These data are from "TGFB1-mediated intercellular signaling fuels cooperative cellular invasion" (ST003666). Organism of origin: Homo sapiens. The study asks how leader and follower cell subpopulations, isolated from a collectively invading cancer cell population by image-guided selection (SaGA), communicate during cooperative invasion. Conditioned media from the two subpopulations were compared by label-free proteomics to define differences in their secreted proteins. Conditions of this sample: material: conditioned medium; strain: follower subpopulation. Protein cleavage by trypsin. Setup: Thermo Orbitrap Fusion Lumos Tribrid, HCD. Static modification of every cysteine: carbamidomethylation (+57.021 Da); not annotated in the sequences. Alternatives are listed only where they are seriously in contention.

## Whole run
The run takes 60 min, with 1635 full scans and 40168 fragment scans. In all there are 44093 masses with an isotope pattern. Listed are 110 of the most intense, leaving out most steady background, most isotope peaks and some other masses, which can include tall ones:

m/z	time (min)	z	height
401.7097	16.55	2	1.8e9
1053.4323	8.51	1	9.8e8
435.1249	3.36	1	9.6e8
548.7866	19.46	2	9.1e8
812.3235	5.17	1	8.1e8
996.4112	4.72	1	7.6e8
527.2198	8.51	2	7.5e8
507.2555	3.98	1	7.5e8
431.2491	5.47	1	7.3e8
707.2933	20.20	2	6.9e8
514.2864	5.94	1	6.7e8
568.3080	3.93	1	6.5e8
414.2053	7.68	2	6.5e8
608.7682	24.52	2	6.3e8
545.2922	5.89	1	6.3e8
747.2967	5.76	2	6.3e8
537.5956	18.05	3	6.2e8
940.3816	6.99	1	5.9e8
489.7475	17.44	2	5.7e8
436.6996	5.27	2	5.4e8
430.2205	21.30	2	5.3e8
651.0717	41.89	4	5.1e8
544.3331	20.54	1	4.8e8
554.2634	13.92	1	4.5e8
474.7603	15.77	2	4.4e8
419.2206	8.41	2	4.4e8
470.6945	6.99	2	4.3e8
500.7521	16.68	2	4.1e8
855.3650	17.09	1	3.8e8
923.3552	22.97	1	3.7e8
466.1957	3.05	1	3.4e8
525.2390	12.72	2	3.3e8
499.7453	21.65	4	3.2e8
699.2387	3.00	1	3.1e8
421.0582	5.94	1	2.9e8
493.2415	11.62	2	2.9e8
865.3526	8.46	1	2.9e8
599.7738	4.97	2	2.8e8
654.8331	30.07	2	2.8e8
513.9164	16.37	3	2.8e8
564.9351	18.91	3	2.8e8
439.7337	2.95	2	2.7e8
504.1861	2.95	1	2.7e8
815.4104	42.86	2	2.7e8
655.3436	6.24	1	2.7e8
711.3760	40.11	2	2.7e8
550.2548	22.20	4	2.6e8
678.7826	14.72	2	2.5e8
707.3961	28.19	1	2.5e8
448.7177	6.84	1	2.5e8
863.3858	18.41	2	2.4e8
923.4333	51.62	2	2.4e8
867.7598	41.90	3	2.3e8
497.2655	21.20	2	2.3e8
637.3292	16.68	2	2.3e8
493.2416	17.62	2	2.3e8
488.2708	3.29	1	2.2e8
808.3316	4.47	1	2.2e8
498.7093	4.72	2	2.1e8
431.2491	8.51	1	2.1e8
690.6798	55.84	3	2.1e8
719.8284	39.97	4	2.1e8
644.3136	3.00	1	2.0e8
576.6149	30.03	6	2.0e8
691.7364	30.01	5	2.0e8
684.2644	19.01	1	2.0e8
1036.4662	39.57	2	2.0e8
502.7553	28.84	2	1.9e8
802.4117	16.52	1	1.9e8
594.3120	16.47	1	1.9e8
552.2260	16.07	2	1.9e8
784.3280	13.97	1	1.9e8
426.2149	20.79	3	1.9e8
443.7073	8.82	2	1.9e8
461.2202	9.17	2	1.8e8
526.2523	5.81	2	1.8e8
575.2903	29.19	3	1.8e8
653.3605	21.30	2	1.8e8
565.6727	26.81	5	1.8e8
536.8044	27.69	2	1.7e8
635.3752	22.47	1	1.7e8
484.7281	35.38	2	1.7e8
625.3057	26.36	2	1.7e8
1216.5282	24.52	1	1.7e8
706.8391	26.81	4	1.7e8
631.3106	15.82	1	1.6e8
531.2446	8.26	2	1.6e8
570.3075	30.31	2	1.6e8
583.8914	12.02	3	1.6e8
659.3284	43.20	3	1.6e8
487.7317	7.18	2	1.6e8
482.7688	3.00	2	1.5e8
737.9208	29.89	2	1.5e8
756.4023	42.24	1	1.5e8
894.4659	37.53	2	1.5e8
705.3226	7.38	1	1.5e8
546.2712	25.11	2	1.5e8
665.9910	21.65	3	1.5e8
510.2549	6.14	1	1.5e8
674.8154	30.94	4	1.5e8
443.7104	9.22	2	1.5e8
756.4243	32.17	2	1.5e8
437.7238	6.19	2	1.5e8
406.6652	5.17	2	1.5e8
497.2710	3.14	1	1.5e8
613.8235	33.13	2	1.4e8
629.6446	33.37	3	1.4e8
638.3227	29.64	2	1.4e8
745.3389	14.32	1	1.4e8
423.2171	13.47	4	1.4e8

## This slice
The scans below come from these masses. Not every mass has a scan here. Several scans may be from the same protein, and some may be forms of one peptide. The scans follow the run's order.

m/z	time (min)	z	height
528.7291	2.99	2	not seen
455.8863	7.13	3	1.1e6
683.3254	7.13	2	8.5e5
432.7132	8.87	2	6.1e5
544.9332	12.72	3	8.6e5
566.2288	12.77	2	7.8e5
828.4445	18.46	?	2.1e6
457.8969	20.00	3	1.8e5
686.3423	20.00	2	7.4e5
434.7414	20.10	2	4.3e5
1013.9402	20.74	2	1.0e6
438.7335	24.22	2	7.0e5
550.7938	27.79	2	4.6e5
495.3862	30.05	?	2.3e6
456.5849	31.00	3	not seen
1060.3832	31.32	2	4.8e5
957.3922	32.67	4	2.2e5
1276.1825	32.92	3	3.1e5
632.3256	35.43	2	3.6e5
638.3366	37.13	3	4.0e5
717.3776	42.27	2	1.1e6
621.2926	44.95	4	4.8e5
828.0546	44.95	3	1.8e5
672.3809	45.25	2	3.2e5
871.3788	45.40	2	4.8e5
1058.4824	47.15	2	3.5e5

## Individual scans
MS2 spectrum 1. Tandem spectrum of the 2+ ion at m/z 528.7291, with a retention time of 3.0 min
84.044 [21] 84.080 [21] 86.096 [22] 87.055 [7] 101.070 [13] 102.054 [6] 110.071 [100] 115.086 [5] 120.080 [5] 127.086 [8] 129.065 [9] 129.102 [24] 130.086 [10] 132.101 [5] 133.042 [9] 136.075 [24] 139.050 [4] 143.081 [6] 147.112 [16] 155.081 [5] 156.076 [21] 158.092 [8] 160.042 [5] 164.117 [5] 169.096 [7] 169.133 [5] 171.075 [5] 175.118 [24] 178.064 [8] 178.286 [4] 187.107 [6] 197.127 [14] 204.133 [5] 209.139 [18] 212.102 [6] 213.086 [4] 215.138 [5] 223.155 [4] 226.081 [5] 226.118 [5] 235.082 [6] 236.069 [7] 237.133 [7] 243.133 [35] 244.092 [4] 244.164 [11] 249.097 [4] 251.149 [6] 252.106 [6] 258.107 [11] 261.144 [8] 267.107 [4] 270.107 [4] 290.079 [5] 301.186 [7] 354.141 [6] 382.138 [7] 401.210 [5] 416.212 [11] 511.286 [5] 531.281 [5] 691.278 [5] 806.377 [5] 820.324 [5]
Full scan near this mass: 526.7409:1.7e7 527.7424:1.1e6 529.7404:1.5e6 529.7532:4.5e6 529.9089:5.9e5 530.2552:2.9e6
Peak assignments: y1 +R = 175.12, y6 = 691.28, y7 +E = 820.32, b2 +HV = 237.13, b4(2+) +EG = 212.10, y1-17 = 158.09, a2 = 209.14, imm(E-18) = 84.04, imm(E) = 102.05, imm(H) = 110.07, imm(C(cam)) = 133.04
Assignment: HVEGPSCDR (0.55)

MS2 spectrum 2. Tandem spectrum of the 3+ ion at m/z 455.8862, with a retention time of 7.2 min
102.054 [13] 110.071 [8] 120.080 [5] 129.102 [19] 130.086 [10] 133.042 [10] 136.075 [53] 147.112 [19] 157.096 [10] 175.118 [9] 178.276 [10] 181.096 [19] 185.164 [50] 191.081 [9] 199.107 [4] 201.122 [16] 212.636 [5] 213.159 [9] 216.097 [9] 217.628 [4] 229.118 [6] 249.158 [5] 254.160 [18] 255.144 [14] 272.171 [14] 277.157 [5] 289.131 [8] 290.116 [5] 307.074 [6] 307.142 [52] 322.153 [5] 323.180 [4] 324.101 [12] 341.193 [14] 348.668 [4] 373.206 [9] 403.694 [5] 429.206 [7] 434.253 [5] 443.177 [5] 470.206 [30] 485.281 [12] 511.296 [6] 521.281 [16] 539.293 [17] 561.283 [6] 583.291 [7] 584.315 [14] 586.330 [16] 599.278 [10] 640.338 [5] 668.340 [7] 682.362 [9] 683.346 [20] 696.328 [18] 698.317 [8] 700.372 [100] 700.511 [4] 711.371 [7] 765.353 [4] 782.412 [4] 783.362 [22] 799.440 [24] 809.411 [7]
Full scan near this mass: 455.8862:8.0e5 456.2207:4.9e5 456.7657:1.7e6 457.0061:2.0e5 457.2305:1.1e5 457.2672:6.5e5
Peak assignments: y1 +K = 147.11, y2 +C = 307.14, y3 +Y = 470.21, y4 +L = 583.29, y5 +D = 698.32, b3 +SPR = 341.19, b5 +PT = 539.29, b6 +E = 668.34, b7 +D = 783.36, y1-18 = 129.10, y1-17 = 130.09, y2-18 = 289.13, y2-17 = 290.12, b3-18 = 323.18, b5-18 = 521.28, b7-18 = 765.35, a2 = 157.10, a5 = 511.30, a6 = 640.34, internal-PTED = 443.18, internal-PRPTED = 696.33, imm(E) = 102.05, imm(C(cam)) = 133.04, imm(Y) = 136.08
Assignment: SPRPTEDLYCK (0.99)

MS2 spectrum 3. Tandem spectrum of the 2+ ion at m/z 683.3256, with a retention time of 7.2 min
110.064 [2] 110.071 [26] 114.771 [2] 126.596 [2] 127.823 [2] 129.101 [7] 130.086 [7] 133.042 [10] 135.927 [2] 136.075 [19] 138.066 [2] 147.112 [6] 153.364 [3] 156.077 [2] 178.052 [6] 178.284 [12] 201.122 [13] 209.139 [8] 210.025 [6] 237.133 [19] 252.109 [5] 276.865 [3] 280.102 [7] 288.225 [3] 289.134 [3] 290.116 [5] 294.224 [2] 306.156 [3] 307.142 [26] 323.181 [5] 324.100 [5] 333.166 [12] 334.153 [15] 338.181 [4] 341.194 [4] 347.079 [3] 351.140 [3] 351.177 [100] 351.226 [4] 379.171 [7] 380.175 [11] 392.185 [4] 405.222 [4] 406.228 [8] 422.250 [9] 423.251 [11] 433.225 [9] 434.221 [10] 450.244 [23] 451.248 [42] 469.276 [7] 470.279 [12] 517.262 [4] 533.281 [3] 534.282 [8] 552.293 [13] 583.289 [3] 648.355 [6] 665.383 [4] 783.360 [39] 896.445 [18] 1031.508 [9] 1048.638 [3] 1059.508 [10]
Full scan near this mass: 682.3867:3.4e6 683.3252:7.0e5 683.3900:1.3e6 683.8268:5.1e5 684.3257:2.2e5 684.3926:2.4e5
The same neutral mass as scan 2, at another charge and at about the same time. Recurring here: that scan's b3, b7, y1, y2 and y4.
Peak assignments: y1 +K = 147.11, y2 +C = 307.14, y4 +LY = 583.29, b3 +SPR = 341.19, b7 = 783.36, b7(2+) = 392.19, b8 +L = 896.45, b9 +Y = 1059.51, y1-18 = 129.10, y1-17 = 130.09, y2-18 = 289.13, y2-17 = 290.12, b3-18 = 323.18, a9 = 1031.51, imm(C(cam)) = 133.04, imm(Y) = 136.08
Assignment: SPRPTEDLYCK (0.99)

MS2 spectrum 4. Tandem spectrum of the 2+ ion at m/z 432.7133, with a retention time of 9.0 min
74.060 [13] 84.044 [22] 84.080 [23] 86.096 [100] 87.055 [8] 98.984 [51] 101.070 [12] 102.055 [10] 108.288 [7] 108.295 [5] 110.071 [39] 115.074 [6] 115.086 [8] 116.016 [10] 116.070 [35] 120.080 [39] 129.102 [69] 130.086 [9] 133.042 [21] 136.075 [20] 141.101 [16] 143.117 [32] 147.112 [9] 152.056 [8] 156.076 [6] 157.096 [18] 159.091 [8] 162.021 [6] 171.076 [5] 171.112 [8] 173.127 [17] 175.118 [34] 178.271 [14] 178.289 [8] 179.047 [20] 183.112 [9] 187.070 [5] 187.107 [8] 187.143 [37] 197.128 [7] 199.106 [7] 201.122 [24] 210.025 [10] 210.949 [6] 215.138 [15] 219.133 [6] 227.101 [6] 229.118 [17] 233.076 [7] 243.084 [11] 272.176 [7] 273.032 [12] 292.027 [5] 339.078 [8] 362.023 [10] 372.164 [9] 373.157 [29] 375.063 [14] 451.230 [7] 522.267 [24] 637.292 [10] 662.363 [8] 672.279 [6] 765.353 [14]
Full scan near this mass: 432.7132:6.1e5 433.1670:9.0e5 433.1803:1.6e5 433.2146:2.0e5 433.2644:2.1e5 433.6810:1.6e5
Peak assignments: y1 +R = 175.12, y3 +FE = 451.23, y4 +A = 522.27, y5 +D = 637.29, y7 +GA = 765.35, b2 +VG = 157.10, a2 = 129.10, imm(E-18) = 84.04, imm(E) = 102.06, imm(F) = 120.08
Assignment: VGADAFER (0.90)

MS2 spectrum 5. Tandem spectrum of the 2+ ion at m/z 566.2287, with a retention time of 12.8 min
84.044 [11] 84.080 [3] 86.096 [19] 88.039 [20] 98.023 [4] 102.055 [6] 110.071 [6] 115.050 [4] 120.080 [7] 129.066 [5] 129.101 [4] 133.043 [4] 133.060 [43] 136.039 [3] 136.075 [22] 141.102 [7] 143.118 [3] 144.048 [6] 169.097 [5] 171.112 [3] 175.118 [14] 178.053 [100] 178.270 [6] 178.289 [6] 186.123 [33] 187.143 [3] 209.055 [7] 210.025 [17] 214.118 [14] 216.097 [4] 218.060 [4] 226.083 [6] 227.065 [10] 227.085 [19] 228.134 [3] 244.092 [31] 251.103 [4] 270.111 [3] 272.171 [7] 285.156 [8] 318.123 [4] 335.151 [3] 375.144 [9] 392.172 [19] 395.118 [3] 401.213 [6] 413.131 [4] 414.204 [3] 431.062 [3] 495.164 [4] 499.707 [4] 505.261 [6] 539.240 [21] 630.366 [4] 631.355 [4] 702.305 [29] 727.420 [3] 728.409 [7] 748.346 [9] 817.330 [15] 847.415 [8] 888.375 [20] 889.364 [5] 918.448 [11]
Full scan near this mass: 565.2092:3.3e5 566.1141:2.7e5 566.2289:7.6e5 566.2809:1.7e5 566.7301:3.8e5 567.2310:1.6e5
Peak assignments: y1 +R = 175.12, y2 +C = 335.15, y3 +G = 392.17, y4 +F = 539.24, y5 +Y = 702.31, y6 +D = 817.33, y7 +A = 888.38, b2 +DQ = 244.09, y2-17 = 318.12, y3-17 = 375.14, y8-18(2+) = 499.71, b2-18 = 226.08, b2-17 = 227.07, b4-17 = 413.13, a1 = 88.04, a2 = 216.10, imm(Q-17) = 84.04, imm(F) = 120.08, imm(C(cam)) = 133.04, imm(Y) = 136.08
Assignment: DQADYFGCR (0.99)

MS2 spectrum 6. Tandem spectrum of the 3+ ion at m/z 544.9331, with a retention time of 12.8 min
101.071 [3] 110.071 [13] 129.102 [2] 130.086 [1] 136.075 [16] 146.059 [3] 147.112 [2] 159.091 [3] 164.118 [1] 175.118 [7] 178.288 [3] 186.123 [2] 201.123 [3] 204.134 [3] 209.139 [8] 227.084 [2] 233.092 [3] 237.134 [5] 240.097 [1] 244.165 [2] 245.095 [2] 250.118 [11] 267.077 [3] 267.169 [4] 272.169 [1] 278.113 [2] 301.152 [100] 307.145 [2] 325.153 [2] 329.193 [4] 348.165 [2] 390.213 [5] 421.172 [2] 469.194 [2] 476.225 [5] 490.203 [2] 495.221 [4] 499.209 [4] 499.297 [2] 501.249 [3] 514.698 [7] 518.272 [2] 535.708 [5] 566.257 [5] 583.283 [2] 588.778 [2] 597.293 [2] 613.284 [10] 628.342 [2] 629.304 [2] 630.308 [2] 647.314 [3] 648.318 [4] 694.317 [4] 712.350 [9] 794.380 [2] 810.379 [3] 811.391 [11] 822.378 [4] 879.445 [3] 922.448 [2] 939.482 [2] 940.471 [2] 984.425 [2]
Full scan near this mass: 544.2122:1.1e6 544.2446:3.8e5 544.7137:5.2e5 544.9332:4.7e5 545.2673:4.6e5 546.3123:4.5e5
Peak assignments: y1 +R = 175.12, y3 +WD = 476.23, y4 +H = 613.28, y4(2+) = 307.15, y5 +V = 712.35, y7 +QV = 939.48, b2 +HV = 237.13, b4 +EE = 495.22, b5 +A = 566.26, b6 +Q = 694.32, b7 +Q = 822.38, y7-17 = 922.45, b3-18 = 348.17, a2 = 209.14, a7 = 794.38, imm(Q) = 101.07, imm(H) = 110.07, imm(W) = 159.09
Assignment: HVEEAQQVVHWDR (0.99)
Probably co-isolated: NYYEQWGK, charge 2, m/z 544.24; its peaks: y1 = 147.11, y2 = 204.13, b2 = 278.11, y3 = 390.21, y4 = 518.27, y5 = 647.31, y6 = 810.38

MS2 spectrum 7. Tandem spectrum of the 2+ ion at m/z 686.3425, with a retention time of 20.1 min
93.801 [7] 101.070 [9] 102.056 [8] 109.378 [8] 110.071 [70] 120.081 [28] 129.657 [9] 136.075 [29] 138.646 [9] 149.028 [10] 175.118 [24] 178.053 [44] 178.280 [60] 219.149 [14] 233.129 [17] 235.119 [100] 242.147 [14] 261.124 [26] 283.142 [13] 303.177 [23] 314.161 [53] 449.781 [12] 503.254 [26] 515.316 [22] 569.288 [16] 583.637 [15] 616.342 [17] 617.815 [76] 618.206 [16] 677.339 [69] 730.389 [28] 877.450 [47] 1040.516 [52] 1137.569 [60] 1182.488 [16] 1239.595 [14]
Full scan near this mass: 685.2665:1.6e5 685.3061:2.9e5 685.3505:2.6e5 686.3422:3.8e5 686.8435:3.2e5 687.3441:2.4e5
Peak assignments: y1 +R = 175.12, y3 +GA = 303.18, y5 +AE = 503.25, y6 +L = 616.34, y7 +N = 730.39, y8 +F = 877.45, y9 +Y = 1040.52, y10 +P = 1137.57, y10(2+) = 569.29, y11(2+) +P = 617.82, b2 +HP = 235.12, b3-18 = 314.16, precursor-18(2+) = 677.34, internal-PY-28 = 233.13, internal-PY = 261.12, imm(E) = 102.06, imm(H) = 110.07, imm(F) = 120.08, imm(Y) = 136.08
Assignment: HPPYFNLAEGAR (0.99)

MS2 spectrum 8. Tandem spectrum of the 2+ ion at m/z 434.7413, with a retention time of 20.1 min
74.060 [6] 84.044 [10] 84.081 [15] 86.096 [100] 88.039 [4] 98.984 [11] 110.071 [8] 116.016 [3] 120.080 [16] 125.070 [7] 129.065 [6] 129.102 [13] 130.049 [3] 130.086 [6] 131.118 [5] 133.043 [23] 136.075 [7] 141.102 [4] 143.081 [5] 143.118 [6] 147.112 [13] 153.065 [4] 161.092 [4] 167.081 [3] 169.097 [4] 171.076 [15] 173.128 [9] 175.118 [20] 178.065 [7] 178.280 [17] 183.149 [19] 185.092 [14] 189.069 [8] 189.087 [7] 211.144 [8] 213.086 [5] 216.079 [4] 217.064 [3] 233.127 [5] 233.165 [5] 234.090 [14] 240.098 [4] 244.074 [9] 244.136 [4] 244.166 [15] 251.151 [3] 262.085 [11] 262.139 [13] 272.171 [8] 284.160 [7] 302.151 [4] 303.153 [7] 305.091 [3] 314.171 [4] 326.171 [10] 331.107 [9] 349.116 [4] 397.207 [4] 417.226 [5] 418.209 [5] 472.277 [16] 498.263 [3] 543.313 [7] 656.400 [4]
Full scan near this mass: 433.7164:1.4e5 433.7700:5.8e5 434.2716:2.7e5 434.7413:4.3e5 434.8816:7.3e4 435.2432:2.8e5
Peak assignments: y1 +K = 147.11, y2 +D = 262.14, y4 +PL = 472.28, y5 +A = 543.31, y6 +L = 656.40, b2 +DP = 213.09, b3 +L = 326.17, b4 +A = 397.21, y1-18 = 129.10, y1-17 = 130.09, a1 = 88.04, a2 = 185.09, imm(K-17) = 84.08, imm(L/I) = 86.10
Assignment: DPLAPLDK (0.98)

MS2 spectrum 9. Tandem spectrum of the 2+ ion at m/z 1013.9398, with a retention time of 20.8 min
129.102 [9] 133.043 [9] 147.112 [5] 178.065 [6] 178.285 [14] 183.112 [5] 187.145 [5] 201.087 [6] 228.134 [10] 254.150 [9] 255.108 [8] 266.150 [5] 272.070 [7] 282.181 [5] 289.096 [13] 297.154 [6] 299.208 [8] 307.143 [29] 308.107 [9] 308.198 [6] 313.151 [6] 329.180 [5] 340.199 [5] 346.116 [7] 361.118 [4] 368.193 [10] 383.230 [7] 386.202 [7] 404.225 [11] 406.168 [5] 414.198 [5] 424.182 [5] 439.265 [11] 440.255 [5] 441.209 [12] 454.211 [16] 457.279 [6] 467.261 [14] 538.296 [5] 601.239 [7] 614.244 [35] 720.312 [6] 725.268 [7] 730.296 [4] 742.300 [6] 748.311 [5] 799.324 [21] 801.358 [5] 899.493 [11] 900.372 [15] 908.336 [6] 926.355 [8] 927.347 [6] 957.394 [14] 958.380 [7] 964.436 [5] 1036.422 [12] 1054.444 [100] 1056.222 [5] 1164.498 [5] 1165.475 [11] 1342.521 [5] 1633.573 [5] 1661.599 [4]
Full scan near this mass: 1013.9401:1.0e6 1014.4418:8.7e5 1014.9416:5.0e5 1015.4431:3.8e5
Peak assignments: y1 +K = 147.11, y2 +C = 307.14, y3 +F = 454.21, y4 +C = 614.24, y5 +Q = 742.30, y6 +G = 799.32, y7 +T = 900.37, y8 +G = 957.39, y9 +P = 1054.44, y11 +CQ = 1342.52, b4 = 329.18, b5 +G = 386.20, y1-18 = 129.10, y5-17 = 725.27, y9-18 = 1036.42, y10-18 = 1164.50, y10-17 = 1165.48, b3-18 = 254.15, b5-18 = 368.19, b6-18 = 467.26, b7-18 = 538.30, internal-AE = 201.09, internal-LGG = 228.13, internal-CQ = 289.10, internal-CF = 308.11, internal-PGTG = 313.15, internal-GQC = 346.12, internal-AEC = 361.12, internal-PGTGQ = 441.21, internal-PGTGQC = 601.24, imm(C(cam)) = 133.04
Assignment: GTLGGVAECQPGTGQCFCK (0.99)

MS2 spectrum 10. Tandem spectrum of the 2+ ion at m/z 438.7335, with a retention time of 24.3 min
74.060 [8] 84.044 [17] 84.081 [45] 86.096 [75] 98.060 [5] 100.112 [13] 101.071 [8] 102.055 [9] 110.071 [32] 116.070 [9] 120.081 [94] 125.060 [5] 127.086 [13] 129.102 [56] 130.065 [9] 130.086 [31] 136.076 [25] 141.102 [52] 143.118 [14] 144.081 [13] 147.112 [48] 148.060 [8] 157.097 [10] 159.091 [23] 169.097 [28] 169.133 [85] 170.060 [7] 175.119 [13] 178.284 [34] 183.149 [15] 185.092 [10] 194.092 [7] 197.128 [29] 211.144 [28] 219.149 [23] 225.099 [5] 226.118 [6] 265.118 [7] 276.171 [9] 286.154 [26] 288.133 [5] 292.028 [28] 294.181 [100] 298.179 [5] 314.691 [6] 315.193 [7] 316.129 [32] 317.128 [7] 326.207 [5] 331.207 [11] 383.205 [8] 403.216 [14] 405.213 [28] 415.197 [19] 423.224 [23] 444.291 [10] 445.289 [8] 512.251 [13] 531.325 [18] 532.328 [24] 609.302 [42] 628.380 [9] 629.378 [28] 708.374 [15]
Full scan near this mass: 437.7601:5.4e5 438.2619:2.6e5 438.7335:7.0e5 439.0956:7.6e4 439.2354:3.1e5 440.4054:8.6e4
Peak assignments: y1 +K = 147.11, y2 +F = 294.18, y3 +E = 423.22, y4 +W = 609.30, y5 +V = 708.37, y6(2+) +P = 403.22, b2 +AP = 169.10, y1-18 = 129.10, y1-17 = 130.09, y2-18 = 276.17, y3-18 = 405.21, a2 = 141.10, internal-PVW = 383.21, internal-VWE = 415.20, internal-PVWE = 512.25, imm(E-18) = 84.04, imm(K-17) = 84.08, imm(E) = 102.06, imm(F) = 120.08, imm(W) = 159.09
Assignment: APVWEFK (0.99)

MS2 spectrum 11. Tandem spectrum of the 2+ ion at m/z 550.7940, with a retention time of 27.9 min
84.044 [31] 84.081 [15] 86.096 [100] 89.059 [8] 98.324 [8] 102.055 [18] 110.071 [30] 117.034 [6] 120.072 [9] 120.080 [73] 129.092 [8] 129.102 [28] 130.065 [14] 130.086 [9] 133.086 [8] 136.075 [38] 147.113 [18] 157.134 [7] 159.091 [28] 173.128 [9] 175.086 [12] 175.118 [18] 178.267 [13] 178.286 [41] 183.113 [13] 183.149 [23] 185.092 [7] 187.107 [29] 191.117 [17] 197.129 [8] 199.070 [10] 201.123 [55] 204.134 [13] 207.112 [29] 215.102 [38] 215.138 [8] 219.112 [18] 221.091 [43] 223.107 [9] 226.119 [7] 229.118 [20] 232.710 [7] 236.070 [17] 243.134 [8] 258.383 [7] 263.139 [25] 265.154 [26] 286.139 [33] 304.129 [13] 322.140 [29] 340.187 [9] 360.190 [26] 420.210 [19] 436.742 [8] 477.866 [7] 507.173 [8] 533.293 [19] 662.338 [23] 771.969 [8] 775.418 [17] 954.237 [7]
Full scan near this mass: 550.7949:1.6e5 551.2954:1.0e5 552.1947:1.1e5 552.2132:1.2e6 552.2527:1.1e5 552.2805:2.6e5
Peak assignments: y1 +K = 147.11, y2 +G = 204.13, y4 +SE = 420.21, y5 +L = 533.29, y6 +E = 662.34, y7 +L = 775.42, y8(2+) +P = 436.74, b2 +LD = 229.12, y1-18 = 129.10, y1-17 = 130.09, y2-17 = 187.11, a2 = 201.12, internal-PLE = 340.19, imm(E-18) = 84.04, imm(K-17) = 84.08, imm(L/I) = 86.10, imm(E) = 102.06
Assignment: LDPLELSEGK (0.99)

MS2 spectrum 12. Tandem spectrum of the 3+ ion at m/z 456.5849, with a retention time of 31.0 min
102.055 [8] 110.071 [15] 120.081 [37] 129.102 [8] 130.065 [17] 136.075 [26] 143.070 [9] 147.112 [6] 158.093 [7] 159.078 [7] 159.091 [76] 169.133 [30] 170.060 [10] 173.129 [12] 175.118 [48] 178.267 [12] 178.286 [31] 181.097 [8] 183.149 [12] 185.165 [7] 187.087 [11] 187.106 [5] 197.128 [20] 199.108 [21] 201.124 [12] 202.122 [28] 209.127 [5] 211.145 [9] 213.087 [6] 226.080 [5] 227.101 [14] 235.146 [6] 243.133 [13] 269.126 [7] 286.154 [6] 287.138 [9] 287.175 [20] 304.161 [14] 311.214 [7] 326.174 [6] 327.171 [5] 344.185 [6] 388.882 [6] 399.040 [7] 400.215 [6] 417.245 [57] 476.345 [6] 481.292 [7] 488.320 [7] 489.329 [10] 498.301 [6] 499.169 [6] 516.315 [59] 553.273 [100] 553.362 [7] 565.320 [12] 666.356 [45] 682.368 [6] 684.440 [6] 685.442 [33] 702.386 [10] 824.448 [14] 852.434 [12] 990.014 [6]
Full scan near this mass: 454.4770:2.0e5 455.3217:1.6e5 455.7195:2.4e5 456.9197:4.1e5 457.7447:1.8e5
Peak assignments: y1 +R = 175.12, y2 +E = 304.16, y3 +L = 417.25, y3(2+) = 209.13, y4 +V = 516.32, y5 +W = 702.39, b5 = 553.27, b6 +L = 666.36, b7 +W = 852.43, y1-17 = 158.09, y2-18 = 286.15, y2-17 = 287.14, y3-17 = 400.22, y4-18 = 498.30, internal-PD = 213.09, internal-LE = 243.13, imm(E) = 102.06, imm(W) = 159.09
Assignment: SPRPDLWVLER (0.99)

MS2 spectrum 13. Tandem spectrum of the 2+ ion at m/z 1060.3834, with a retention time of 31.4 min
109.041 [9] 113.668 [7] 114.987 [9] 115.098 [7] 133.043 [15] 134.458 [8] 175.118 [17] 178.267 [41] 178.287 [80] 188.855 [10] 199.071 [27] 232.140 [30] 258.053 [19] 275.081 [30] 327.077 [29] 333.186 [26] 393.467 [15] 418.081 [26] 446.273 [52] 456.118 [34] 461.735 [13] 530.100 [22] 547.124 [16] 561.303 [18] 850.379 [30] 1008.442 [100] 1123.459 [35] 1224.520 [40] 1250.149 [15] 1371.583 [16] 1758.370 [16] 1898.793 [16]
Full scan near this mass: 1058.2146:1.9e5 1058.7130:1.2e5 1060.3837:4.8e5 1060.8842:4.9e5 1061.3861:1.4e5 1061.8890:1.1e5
Peak assignments: y1 +R = 175.12, y2 +G = 232.14, y3 +T = 333.19, y4 +L = 446.27, y5 +D = 561.30, y7 +CE = 850.38, y9 +GT = 1008.44, y10 +D = 1123.46, y11 +T = 1224.52, y12 +F = 1371.58, b2 +CN(-17.03) = 258.05, b3 +C = 418.08, b4 +E = 547.12, b4-17 = 530.10, a1 = 133.04
Assignment: CN(-17.03)CESDFTDGTCEDLTGR (0.70)

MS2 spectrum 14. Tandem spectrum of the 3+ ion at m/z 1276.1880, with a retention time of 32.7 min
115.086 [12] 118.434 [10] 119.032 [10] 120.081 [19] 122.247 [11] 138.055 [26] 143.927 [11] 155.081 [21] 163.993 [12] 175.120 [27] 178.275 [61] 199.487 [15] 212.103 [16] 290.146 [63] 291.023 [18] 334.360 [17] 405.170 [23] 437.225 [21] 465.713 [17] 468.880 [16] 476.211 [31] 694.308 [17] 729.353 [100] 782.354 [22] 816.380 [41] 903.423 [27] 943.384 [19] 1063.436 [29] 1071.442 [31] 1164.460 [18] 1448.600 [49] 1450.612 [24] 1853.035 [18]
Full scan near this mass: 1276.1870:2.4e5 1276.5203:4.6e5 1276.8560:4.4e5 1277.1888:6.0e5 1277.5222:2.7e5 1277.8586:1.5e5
Peak assignments: y1 +R = 175.12, y2 +D = 290.15, y3 +D = 405.17, y4 +A = 476.21, y7 +PGV = 729.35, y8 +S = 816.38, y9 +S = 903.42, y10 +C = 1063.44, y13 +PCQ = 1448.60, b2 +PN = 212.10, b7 = 782.35, b9 +CE = 1071.44, internal-PG = 155.08, imm(F) = 120.08
Assignment: PNFQGTHCELCAPGFYGPGCQPCQCSSPGVADDR (0.90)

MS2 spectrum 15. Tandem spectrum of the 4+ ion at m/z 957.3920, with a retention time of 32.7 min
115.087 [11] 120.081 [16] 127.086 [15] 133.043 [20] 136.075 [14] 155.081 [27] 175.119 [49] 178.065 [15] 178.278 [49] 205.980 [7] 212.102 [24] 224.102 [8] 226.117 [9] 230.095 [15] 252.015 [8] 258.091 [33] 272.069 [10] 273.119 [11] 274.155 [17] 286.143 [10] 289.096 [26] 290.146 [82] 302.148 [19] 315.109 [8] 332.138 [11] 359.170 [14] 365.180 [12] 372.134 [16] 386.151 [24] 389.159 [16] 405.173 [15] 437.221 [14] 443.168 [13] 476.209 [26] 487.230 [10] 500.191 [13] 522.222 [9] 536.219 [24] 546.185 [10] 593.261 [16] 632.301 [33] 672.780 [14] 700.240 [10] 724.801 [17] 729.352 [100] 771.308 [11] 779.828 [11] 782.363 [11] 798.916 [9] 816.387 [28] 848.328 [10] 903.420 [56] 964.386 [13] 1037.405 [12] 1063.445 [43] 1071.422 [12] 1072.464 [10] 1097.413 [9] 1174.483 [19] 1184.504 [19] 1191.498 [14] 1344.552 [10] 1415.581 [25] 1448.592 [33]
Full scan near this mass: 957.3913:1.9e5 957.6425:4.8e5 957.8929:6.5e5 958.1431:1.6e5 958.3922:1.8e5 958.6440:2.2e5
The same neutral mass as scan 14, in a different charge state and at about the same time. Shared peaks include that scan's y2, y3, y4, y7, y8, y9, y10 and y13.
Peak assignments: y1 +R = 175.12, y2 +D = 290.15, y3 +D = 405.17, y4 +A = 476.21, y6 +GV = 632.30, y7 +P = 729.35, y7(2+) = 365.18, y8 +S = 816.39, y9 +S = 903.42, y10 +C = 1063.45, y11 +Q = 1191.50, y13 +PC = 1448.59, y13(2+) = 724.80, b2 +PN = 212.10, b3 +F = 359.17, b4 +Q = 487.23, b7 +GTH = 782.36, b9 +CE = 1071.42, b9(2+) = 536.22, b10 +L = 1184.50, b11 +C = 1344.55, b11(2+) = 672.78, b12 +A = 1415.58, y2-17 = 273.12, y4-17(2+) = 230.10, y11-17 = 1174.48, y14-18(2+) = 779.83, internal-PG-28 = 127.09, internal-PG = 155.08, internal-QP = 226.12, internal-PC = 258.09, internal-CQ = 289.10, internal-PGF = 302.15, internal-PGC = 315.11, internal-GPGC = 372.13, internal-CQP = 386.15, internal-PGCQ = 443.17, imm(F) = 120.08, imm(C(cam)) = 133.04, imm(Y) = 136.08
Assignment: PNFQGTHCELCAPGFYGPGCQPCQCSSPGVADDR (0.99)

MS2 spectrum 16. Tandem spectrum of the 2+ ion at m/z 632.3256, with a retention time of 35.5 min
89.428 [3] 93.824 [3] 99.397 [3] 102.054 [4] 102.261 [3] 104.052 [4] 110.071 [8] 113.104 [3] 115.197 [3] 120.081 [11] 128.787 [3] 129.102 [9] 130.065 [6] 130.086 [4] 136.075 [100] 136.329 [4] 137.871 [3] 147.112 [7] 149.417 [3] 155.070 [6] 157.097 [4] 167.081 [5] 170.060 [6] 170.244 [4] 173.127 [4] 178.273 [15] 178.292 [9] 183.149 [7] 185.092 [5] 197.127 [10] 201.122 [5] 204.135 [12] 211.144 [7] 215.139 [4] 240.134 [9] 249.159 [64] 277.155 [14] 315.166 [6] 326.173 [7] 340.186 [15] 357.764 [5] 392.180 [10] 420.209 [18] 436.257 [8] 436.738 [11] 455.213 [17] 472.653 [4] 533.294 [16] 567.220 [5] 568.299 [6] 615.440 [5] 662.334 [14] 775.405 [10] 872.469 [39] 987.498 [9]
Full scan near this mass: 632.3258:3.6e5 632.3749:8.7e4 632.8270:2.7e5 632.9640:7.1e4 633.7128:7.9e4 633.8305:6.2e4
Relative to scan 11, the neutral mass is about 163.06 Da heavier. Recurring here: that scan's y1, y2, y4, y5, y6, y7 and y8(2+). Shifted by that mass: that scan's b2 to 392.18 (b3 here).
Peak assignments: y1 +K = 147.11, y2 +G = 204.14, y4 +SE = 420.21, y5 +L = 533.29, y6 +E = 662.33, y7 +L = 775.41, y8 +P = 872.47, y8(2+) = 436.74, y9 +D = 987.50, b2 +YL = 277.16, b3 +D = 392.18, y1-18 = 129.10, y1-17 = 130.09, y3-18 = 315.17, a2 = 249.16, internal-LS-28 = 173.13, internal-PL-28 = 183.15, internal-LS = 201.12, internal-PL = 211.14, internal-LDP = 326.17, internal-PLE = 340.19, internal-DPLE = 455.21, imm(E) = 102.05, imm(Y) = 136.08
Assignment: YLDPLELSEGK (0.99)

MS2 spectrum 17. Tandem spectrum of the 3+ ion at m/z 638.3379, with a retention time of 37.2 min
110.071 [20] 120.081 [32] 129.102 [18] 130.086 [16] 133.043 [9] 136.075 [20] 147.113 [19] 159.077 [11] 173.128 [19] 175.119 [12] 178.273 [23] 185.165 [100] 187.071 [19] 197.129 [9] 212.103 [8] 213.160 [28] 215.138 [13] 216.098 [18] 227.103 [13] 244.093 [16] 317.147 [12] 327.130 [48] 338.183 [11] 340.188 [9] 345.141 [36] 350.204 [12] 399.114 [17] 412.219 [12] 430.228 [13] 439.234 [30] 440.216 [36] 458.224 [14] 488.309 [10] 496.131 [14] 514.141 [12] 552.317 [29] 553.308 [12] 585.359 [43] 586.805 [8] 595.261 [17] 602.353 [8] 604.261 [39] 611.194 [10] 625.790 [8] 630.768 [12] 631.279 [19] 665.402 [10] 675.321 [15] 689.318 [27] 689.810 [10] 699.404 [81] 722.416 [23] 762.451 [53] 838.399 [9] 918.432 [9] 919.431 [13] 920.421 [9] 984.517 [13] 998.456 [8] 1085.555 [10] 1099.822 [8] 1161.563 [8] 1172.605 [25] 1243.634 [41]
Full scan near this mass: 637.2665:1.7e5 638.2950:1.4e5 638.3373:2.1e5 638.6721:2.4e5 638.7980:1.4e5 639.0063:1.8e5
Peak assignments: y1 +K = 147.11, y4 +ELV = 488.31, y5 +P = 585.36, y6 +H = 722.42, y8 +FD = 984.52, y9 +T = 1085.56, y10 +S = 1172.61, y10(2+) = 586.81, y11 +A = 1243.63, b2 +LV = 213.16, y1-18 = 129.10, y1-17 = 130.09, a2 = 185.17, internal-TGG = 216.10, internal-GGE = 244.09, internal-PEL = 340.19, internal-TGGE = 345.14, imm(H) = 110.07, imm(F) = 120.08
Assignment: LVTGGEIASTFDHPELVK (0.99)

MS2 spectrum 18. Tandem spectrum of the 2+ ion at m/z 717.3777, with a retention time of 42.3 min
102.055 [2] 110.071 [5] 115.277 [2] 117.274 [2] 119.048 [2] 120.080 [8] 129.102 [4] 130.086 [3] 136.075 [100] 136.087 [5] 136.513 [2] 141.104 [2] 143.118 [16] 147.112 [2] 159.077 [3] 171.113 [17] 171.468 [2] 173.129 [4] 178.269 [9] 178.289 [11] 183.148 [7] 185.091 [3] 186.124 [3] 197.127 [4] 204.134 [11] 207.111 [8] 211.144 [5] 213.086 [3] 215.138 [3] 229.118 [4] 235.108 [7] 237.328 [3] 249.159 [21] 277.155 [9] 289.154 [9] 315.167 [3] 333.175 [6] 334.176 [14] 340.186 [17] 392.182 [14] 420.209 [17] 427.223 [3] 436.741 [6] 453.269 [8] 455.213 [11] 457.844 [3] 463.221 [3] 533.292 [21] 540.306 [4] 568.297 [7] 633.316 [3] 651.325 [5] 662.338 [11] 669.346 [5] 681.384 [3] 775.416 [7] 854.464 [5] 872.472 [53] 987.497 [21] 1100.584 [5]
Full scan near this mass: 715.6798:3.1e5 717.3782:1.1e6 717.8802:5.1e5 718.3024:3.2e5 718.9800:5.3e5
Relative to scan 16, this peptide measures about 170.10 Da heavier. The peaks in common include that scan's y2, y4, y5, y6, y7, y8, y8(2+) and y9.
Peak assignments: y1 +K = 147.11, y2 +G = 204.13, y3 +E = 333.18, y4 +S = 420.21, y5 +L = 533.29, y6 +E = 662.34, y7 +L = 775.42, y8 +P = 872.47, y8(2+) = 436.74, y9 +D = 987.50, y10 +L = 1100.58, b2 +VA = 171.11, b3 +Y = 334.18, y1-18 = 129.10, y1-17 = 130.09, y2-18 = 186.12, y3-18 = 315.17, y8-18 = 854.46, a2 = 143.12, internal-PL-28 = 183.15, internal-DP-28 = 185.09, internal-AY-28 = 207.11, internal-PL = 211.14, internal-DP = 213.09, internal-LD = 229.12, internal-AY = 235.11, internal-YL-28 = 249.16, internal-YL = 277.16, internal-PLE = 340.19, internal-YLD = 392.18, internal-PLEL = 453.27, internal-DPLE = 455.21, internal-AYLD = 463.22, internal-PLELS = 540.31, internal-PLELSE = 669.35, imm(E) = 102.06, imm(Y) = 136.08
Assignment: VAYLDPLELSEGK (0.99)

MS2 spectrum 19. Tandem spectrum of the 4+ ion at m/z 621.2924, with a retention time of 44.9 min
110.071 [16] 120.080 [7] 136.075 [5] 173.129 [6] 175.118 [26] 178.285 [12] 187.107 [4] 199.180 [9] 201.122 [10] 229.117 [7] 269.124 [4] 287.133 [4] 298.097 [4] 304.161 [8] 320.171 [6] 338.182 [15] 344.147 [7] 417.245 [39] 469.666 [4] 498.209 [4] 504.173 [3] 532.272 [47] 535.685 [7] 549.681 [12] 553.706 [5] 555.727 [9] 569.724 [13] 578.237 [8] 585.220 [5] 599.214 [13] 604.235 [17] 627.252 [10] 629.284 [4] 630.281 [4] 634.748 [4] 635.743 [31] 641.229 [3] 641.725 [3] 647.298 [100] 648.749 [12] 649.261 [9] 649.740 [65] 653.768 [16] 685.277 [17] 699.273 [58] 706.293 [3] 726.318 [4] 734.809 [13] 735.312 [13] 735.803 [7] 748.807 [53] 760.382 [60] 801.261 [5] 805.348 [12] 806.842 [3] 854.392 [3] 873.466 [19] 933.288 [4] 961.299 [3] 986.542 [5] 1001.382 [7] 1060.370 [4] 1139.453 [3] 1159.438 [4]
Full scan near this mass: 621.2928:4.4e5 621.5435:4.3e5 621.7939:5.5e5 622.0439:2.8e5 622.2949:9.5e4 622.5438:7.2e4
Peak assignments: y1 +R = 175.12, y2 +E = 304.16, y3 +L = 417.25, y4 +D = 532.27, y5 +D = 647.30, y6 +L = 760.38, y7 +L = 873.47, y8 +L = 986.54, b2 +SI = 201.12, b3 +H = 338.18, b4 +C = 498.21, b5 +E = 627.25, b6 +V = 726.32, b8 +CD = 1001.38, b9(2+) +H = 569.72, b10(2+) +C = 649.74, b11(2+) +V = 699.27, b12(2+) +V = 748.81, b13(2+) +L = 805.35, y2-17 = 287.13, y5-18 = 629.28, b3-18 = 320.17, a2 = 173.13, internal-EV = 229.12, internal-HC = 298.10, internal-LDD = 344.15, internal-EVCD = 504.17, imm(H) = 110.07
Assignment: SIHCEVCDHCVVLLLDDLER (0.99)

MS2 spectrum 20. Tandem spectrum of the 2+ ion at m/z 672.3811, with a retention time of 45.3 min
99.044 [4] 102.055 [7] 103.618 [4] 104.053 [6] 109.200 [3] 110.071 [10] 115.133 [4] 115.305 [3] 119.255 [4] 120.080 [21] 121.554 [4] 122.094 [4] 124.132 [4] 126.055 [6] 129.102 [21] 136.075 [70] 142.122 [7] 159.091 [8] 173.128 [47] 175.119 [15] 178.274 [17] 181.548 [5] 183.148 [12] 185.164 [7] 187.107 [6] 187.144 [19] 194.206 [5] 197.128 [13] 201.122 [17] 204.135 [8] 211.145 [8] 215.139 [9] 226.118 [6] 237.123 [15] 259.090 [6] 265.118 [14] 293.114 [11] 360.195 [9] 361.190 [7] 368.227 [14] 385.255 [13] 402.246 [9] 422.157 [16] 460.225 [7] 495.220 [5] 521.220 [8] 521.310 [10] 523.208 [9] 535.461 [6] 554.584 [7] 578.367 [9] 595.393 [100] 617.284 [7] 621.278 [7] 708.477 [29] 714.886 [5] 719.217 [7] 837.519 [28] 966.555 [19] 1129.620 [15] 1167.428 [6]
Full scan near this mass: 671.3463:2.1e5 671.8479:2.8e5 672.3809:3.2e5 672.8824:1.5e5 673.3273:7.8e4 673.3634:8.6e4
Peak assignments: y1 +R = 175.12, y3 +PI = 385.26, y5 +PL = 595.39, y6 +I = 708.48, y7 +E = 837.52, y8 +E = 966.56, y9 +Y = 1129.62, b2 +IT = 215.14, y3-17 = 368.23, y5-17 = 578.37, b2-18 = 197.13, b3-18 = 360.20, a2 = 187.14, internal-IP-28 = 183.15, internal-IP = 211.15, internal-TY-28 = 237.12, internal-EE = 259.09, internal-TY = 265.12, internal-YE = 293.11, internal-YEE = 422.16, imm(E) = 102.06, imm(Y) = 136.08
Assignment: ITYEEIPLPIR (0.99)

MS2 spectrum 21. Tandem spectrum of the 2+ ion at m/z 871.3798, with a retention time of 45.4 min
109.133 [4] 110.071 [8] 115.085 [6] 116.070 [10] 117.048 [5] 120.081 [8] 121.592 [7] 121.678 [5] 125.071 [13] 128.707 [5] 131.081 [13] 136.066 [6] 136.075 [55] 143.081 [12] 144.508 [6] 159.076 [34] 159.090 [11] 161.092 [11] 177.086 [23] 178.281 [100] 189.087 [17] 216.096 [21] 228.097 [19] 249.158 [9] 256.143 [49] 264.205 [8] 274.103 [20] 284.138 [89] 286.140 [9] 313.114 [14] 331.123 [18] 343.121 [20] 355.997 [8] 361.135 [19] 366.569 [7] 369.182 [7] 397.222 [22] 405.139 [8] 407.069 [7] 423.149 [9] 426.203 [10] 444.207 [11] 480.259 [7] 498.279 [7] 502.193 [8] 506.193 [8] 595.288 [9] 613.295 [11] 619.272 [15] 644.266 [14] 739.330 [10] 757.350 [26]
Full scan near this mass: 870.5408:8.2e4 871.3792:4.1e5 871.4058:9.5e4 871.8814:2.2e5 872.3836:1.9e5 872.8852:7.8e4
Peak assignments: y2 +TG = 177.09, b2 +ST = 189.09, b4 +GD = 361.14, b6 +PW = 644.27, b7 +L = 757.35, y2-18 = 159.08, y3-18 = 216.10, y4-18 = 331.12, y5-18 = 444.21, b3-18 = 228.10, b4-18 = 343.12, a2 = 161.09, internal-TGD = 274.10, internal-LDG = 286.14, internal-PWL = 397.22, internal-DGSY = 423.15, internal-PWLTD = 613.30, imm(Y) = 136.08, imm(W) = 159.09
Assignment: STGDPWLTDGSYLDGTG (0.90)

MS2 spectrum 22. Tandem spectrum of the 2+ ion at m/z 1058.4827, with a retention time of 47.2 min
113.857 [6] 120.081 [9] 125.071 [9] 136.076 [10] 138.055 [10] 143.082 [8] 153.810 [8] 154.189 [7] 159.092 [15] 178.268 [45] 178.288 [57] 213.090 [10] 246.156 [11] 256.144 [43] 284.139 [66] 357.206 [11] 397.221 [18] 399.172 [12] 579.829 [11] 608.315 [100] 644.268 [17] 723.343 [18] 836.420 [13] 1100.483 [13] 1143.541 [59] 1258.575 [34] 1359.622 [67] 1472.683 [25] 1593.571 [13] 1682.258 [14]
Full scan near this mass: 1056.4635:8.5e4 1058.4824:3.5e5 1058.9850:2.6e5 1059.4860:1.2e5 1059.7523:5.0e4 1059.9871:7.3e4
Peak assignments: y2 +AR = 246.16, y6 = 608.32, y7 +D = 723.34, y8 +L = 836.42, y11 +GSY = 1143.54, y12 +D = 1258.58, y13 +T = 1359.62, b6 = 644.27, internal-PW-28 = 256.14, internal-PW = 284.14, internal-PWL = 397.22, imm(F) = 120.08, imm(Y) = 136.08, imm(W) = 159.09
Assignment: STGDPWLTDGSYLDGTGFAR (0.90)

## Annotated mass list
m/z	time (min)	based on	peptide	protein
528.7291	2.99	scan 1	HVEGPSCDR (uncertain)	LAMA5, if the peptide is right
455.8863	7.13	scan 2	SPRPTEDLYCK	LAMA5
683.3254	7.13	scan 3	SPRPTEDLYCK	LAMA5
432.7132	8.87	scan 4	VGADAFER	MXRA8
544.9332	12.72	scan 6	HVEEAQQVVHWDR	MXRA8
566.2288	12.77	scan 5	DQADYFGCR	LAMA5
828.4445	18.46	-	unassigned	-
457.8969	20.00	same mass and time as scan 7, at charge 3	HPPYFNLAEGAR	LAMA5
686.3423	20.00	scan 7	HPPYFNLAEGAR	LAMA5
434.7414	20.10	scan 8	DPLAPLDK	ADH5
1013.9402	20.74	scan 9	GTLGGVAECQPGTGQCFCK	LAMA5
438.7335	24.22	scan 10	APVWEFK	CLN5
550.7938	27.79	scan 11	LDPLELSEGK	BCAM
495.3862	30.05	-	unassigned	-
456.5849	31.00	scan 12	SPRPDLWVLER	LAMA5 (or a close relative)
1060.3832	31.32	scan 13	CN(-17.03)CESDFTDGTCEDLTGR (uncertain)	LAMA5, if the peptide is right
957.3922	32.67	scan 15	PNFQGTHCELCAPGFYGPGCQPCQCSSPGVADDR	LAMA5
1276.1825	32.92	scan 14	PNFQGTHCELCAPGFYGPGCQPCQCSSPGVADDR	LAMA5
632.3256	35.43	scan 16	YLDPLELSEGK	BCAM
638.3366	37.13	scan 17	LVTGGEIASTFDHPELVK	CCT2
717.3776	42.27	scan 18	VAYLDPLELSEGK	BCAM
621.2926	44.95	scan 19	SIHCEVCDHCVVLLLDDLER	LAMA5
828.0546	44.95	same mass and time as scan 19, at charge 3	SIHCEVCDHCVVLLLDDLER	LAMA5
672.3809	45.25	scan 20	ITYEEIPLPIR	CLN5
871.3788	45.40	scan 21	STGDPWLTDGSYLDGTG	LAMA5
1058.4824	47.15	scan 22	STGDPWLTDGSYLDGTGFAR	LAMA5

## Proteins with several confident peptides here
- Scans 2, 3, 5, 7, 9, 12, 14, 15, 19, 21 and 22: 9 peptides of Laminin subunit alpha-5 (LAMA5, O15230). These scans cover residues 46-57, 73-83, 164-174, 519-552, 782-800, 819-827, 2161-2180 and 2934-2953 of its 3695 residues. 1 of the peptides could also come from a close relative. Scans 1 and 13 may belong here too.
- Scans 4 and 6: 2 peptides of Matrix remodeling-associated protein 8 (MXRA8, Q9BRK3). These scans cover residues 197-209 and 245-252 of its 442 residues.
- Scans 10 and 20: 2 peptides of Bis(monoacylglycero)phosphate synthase CLN5 (CLN5, O75503). These scans cover residues 99-105 and 341-351 of its 358 residues.
- Scans 11, 16 and 18: 3 peptides of Basal cell adhesion molecule (BCAM, P50895). These scans cover residues 358-370 of its 628 residues.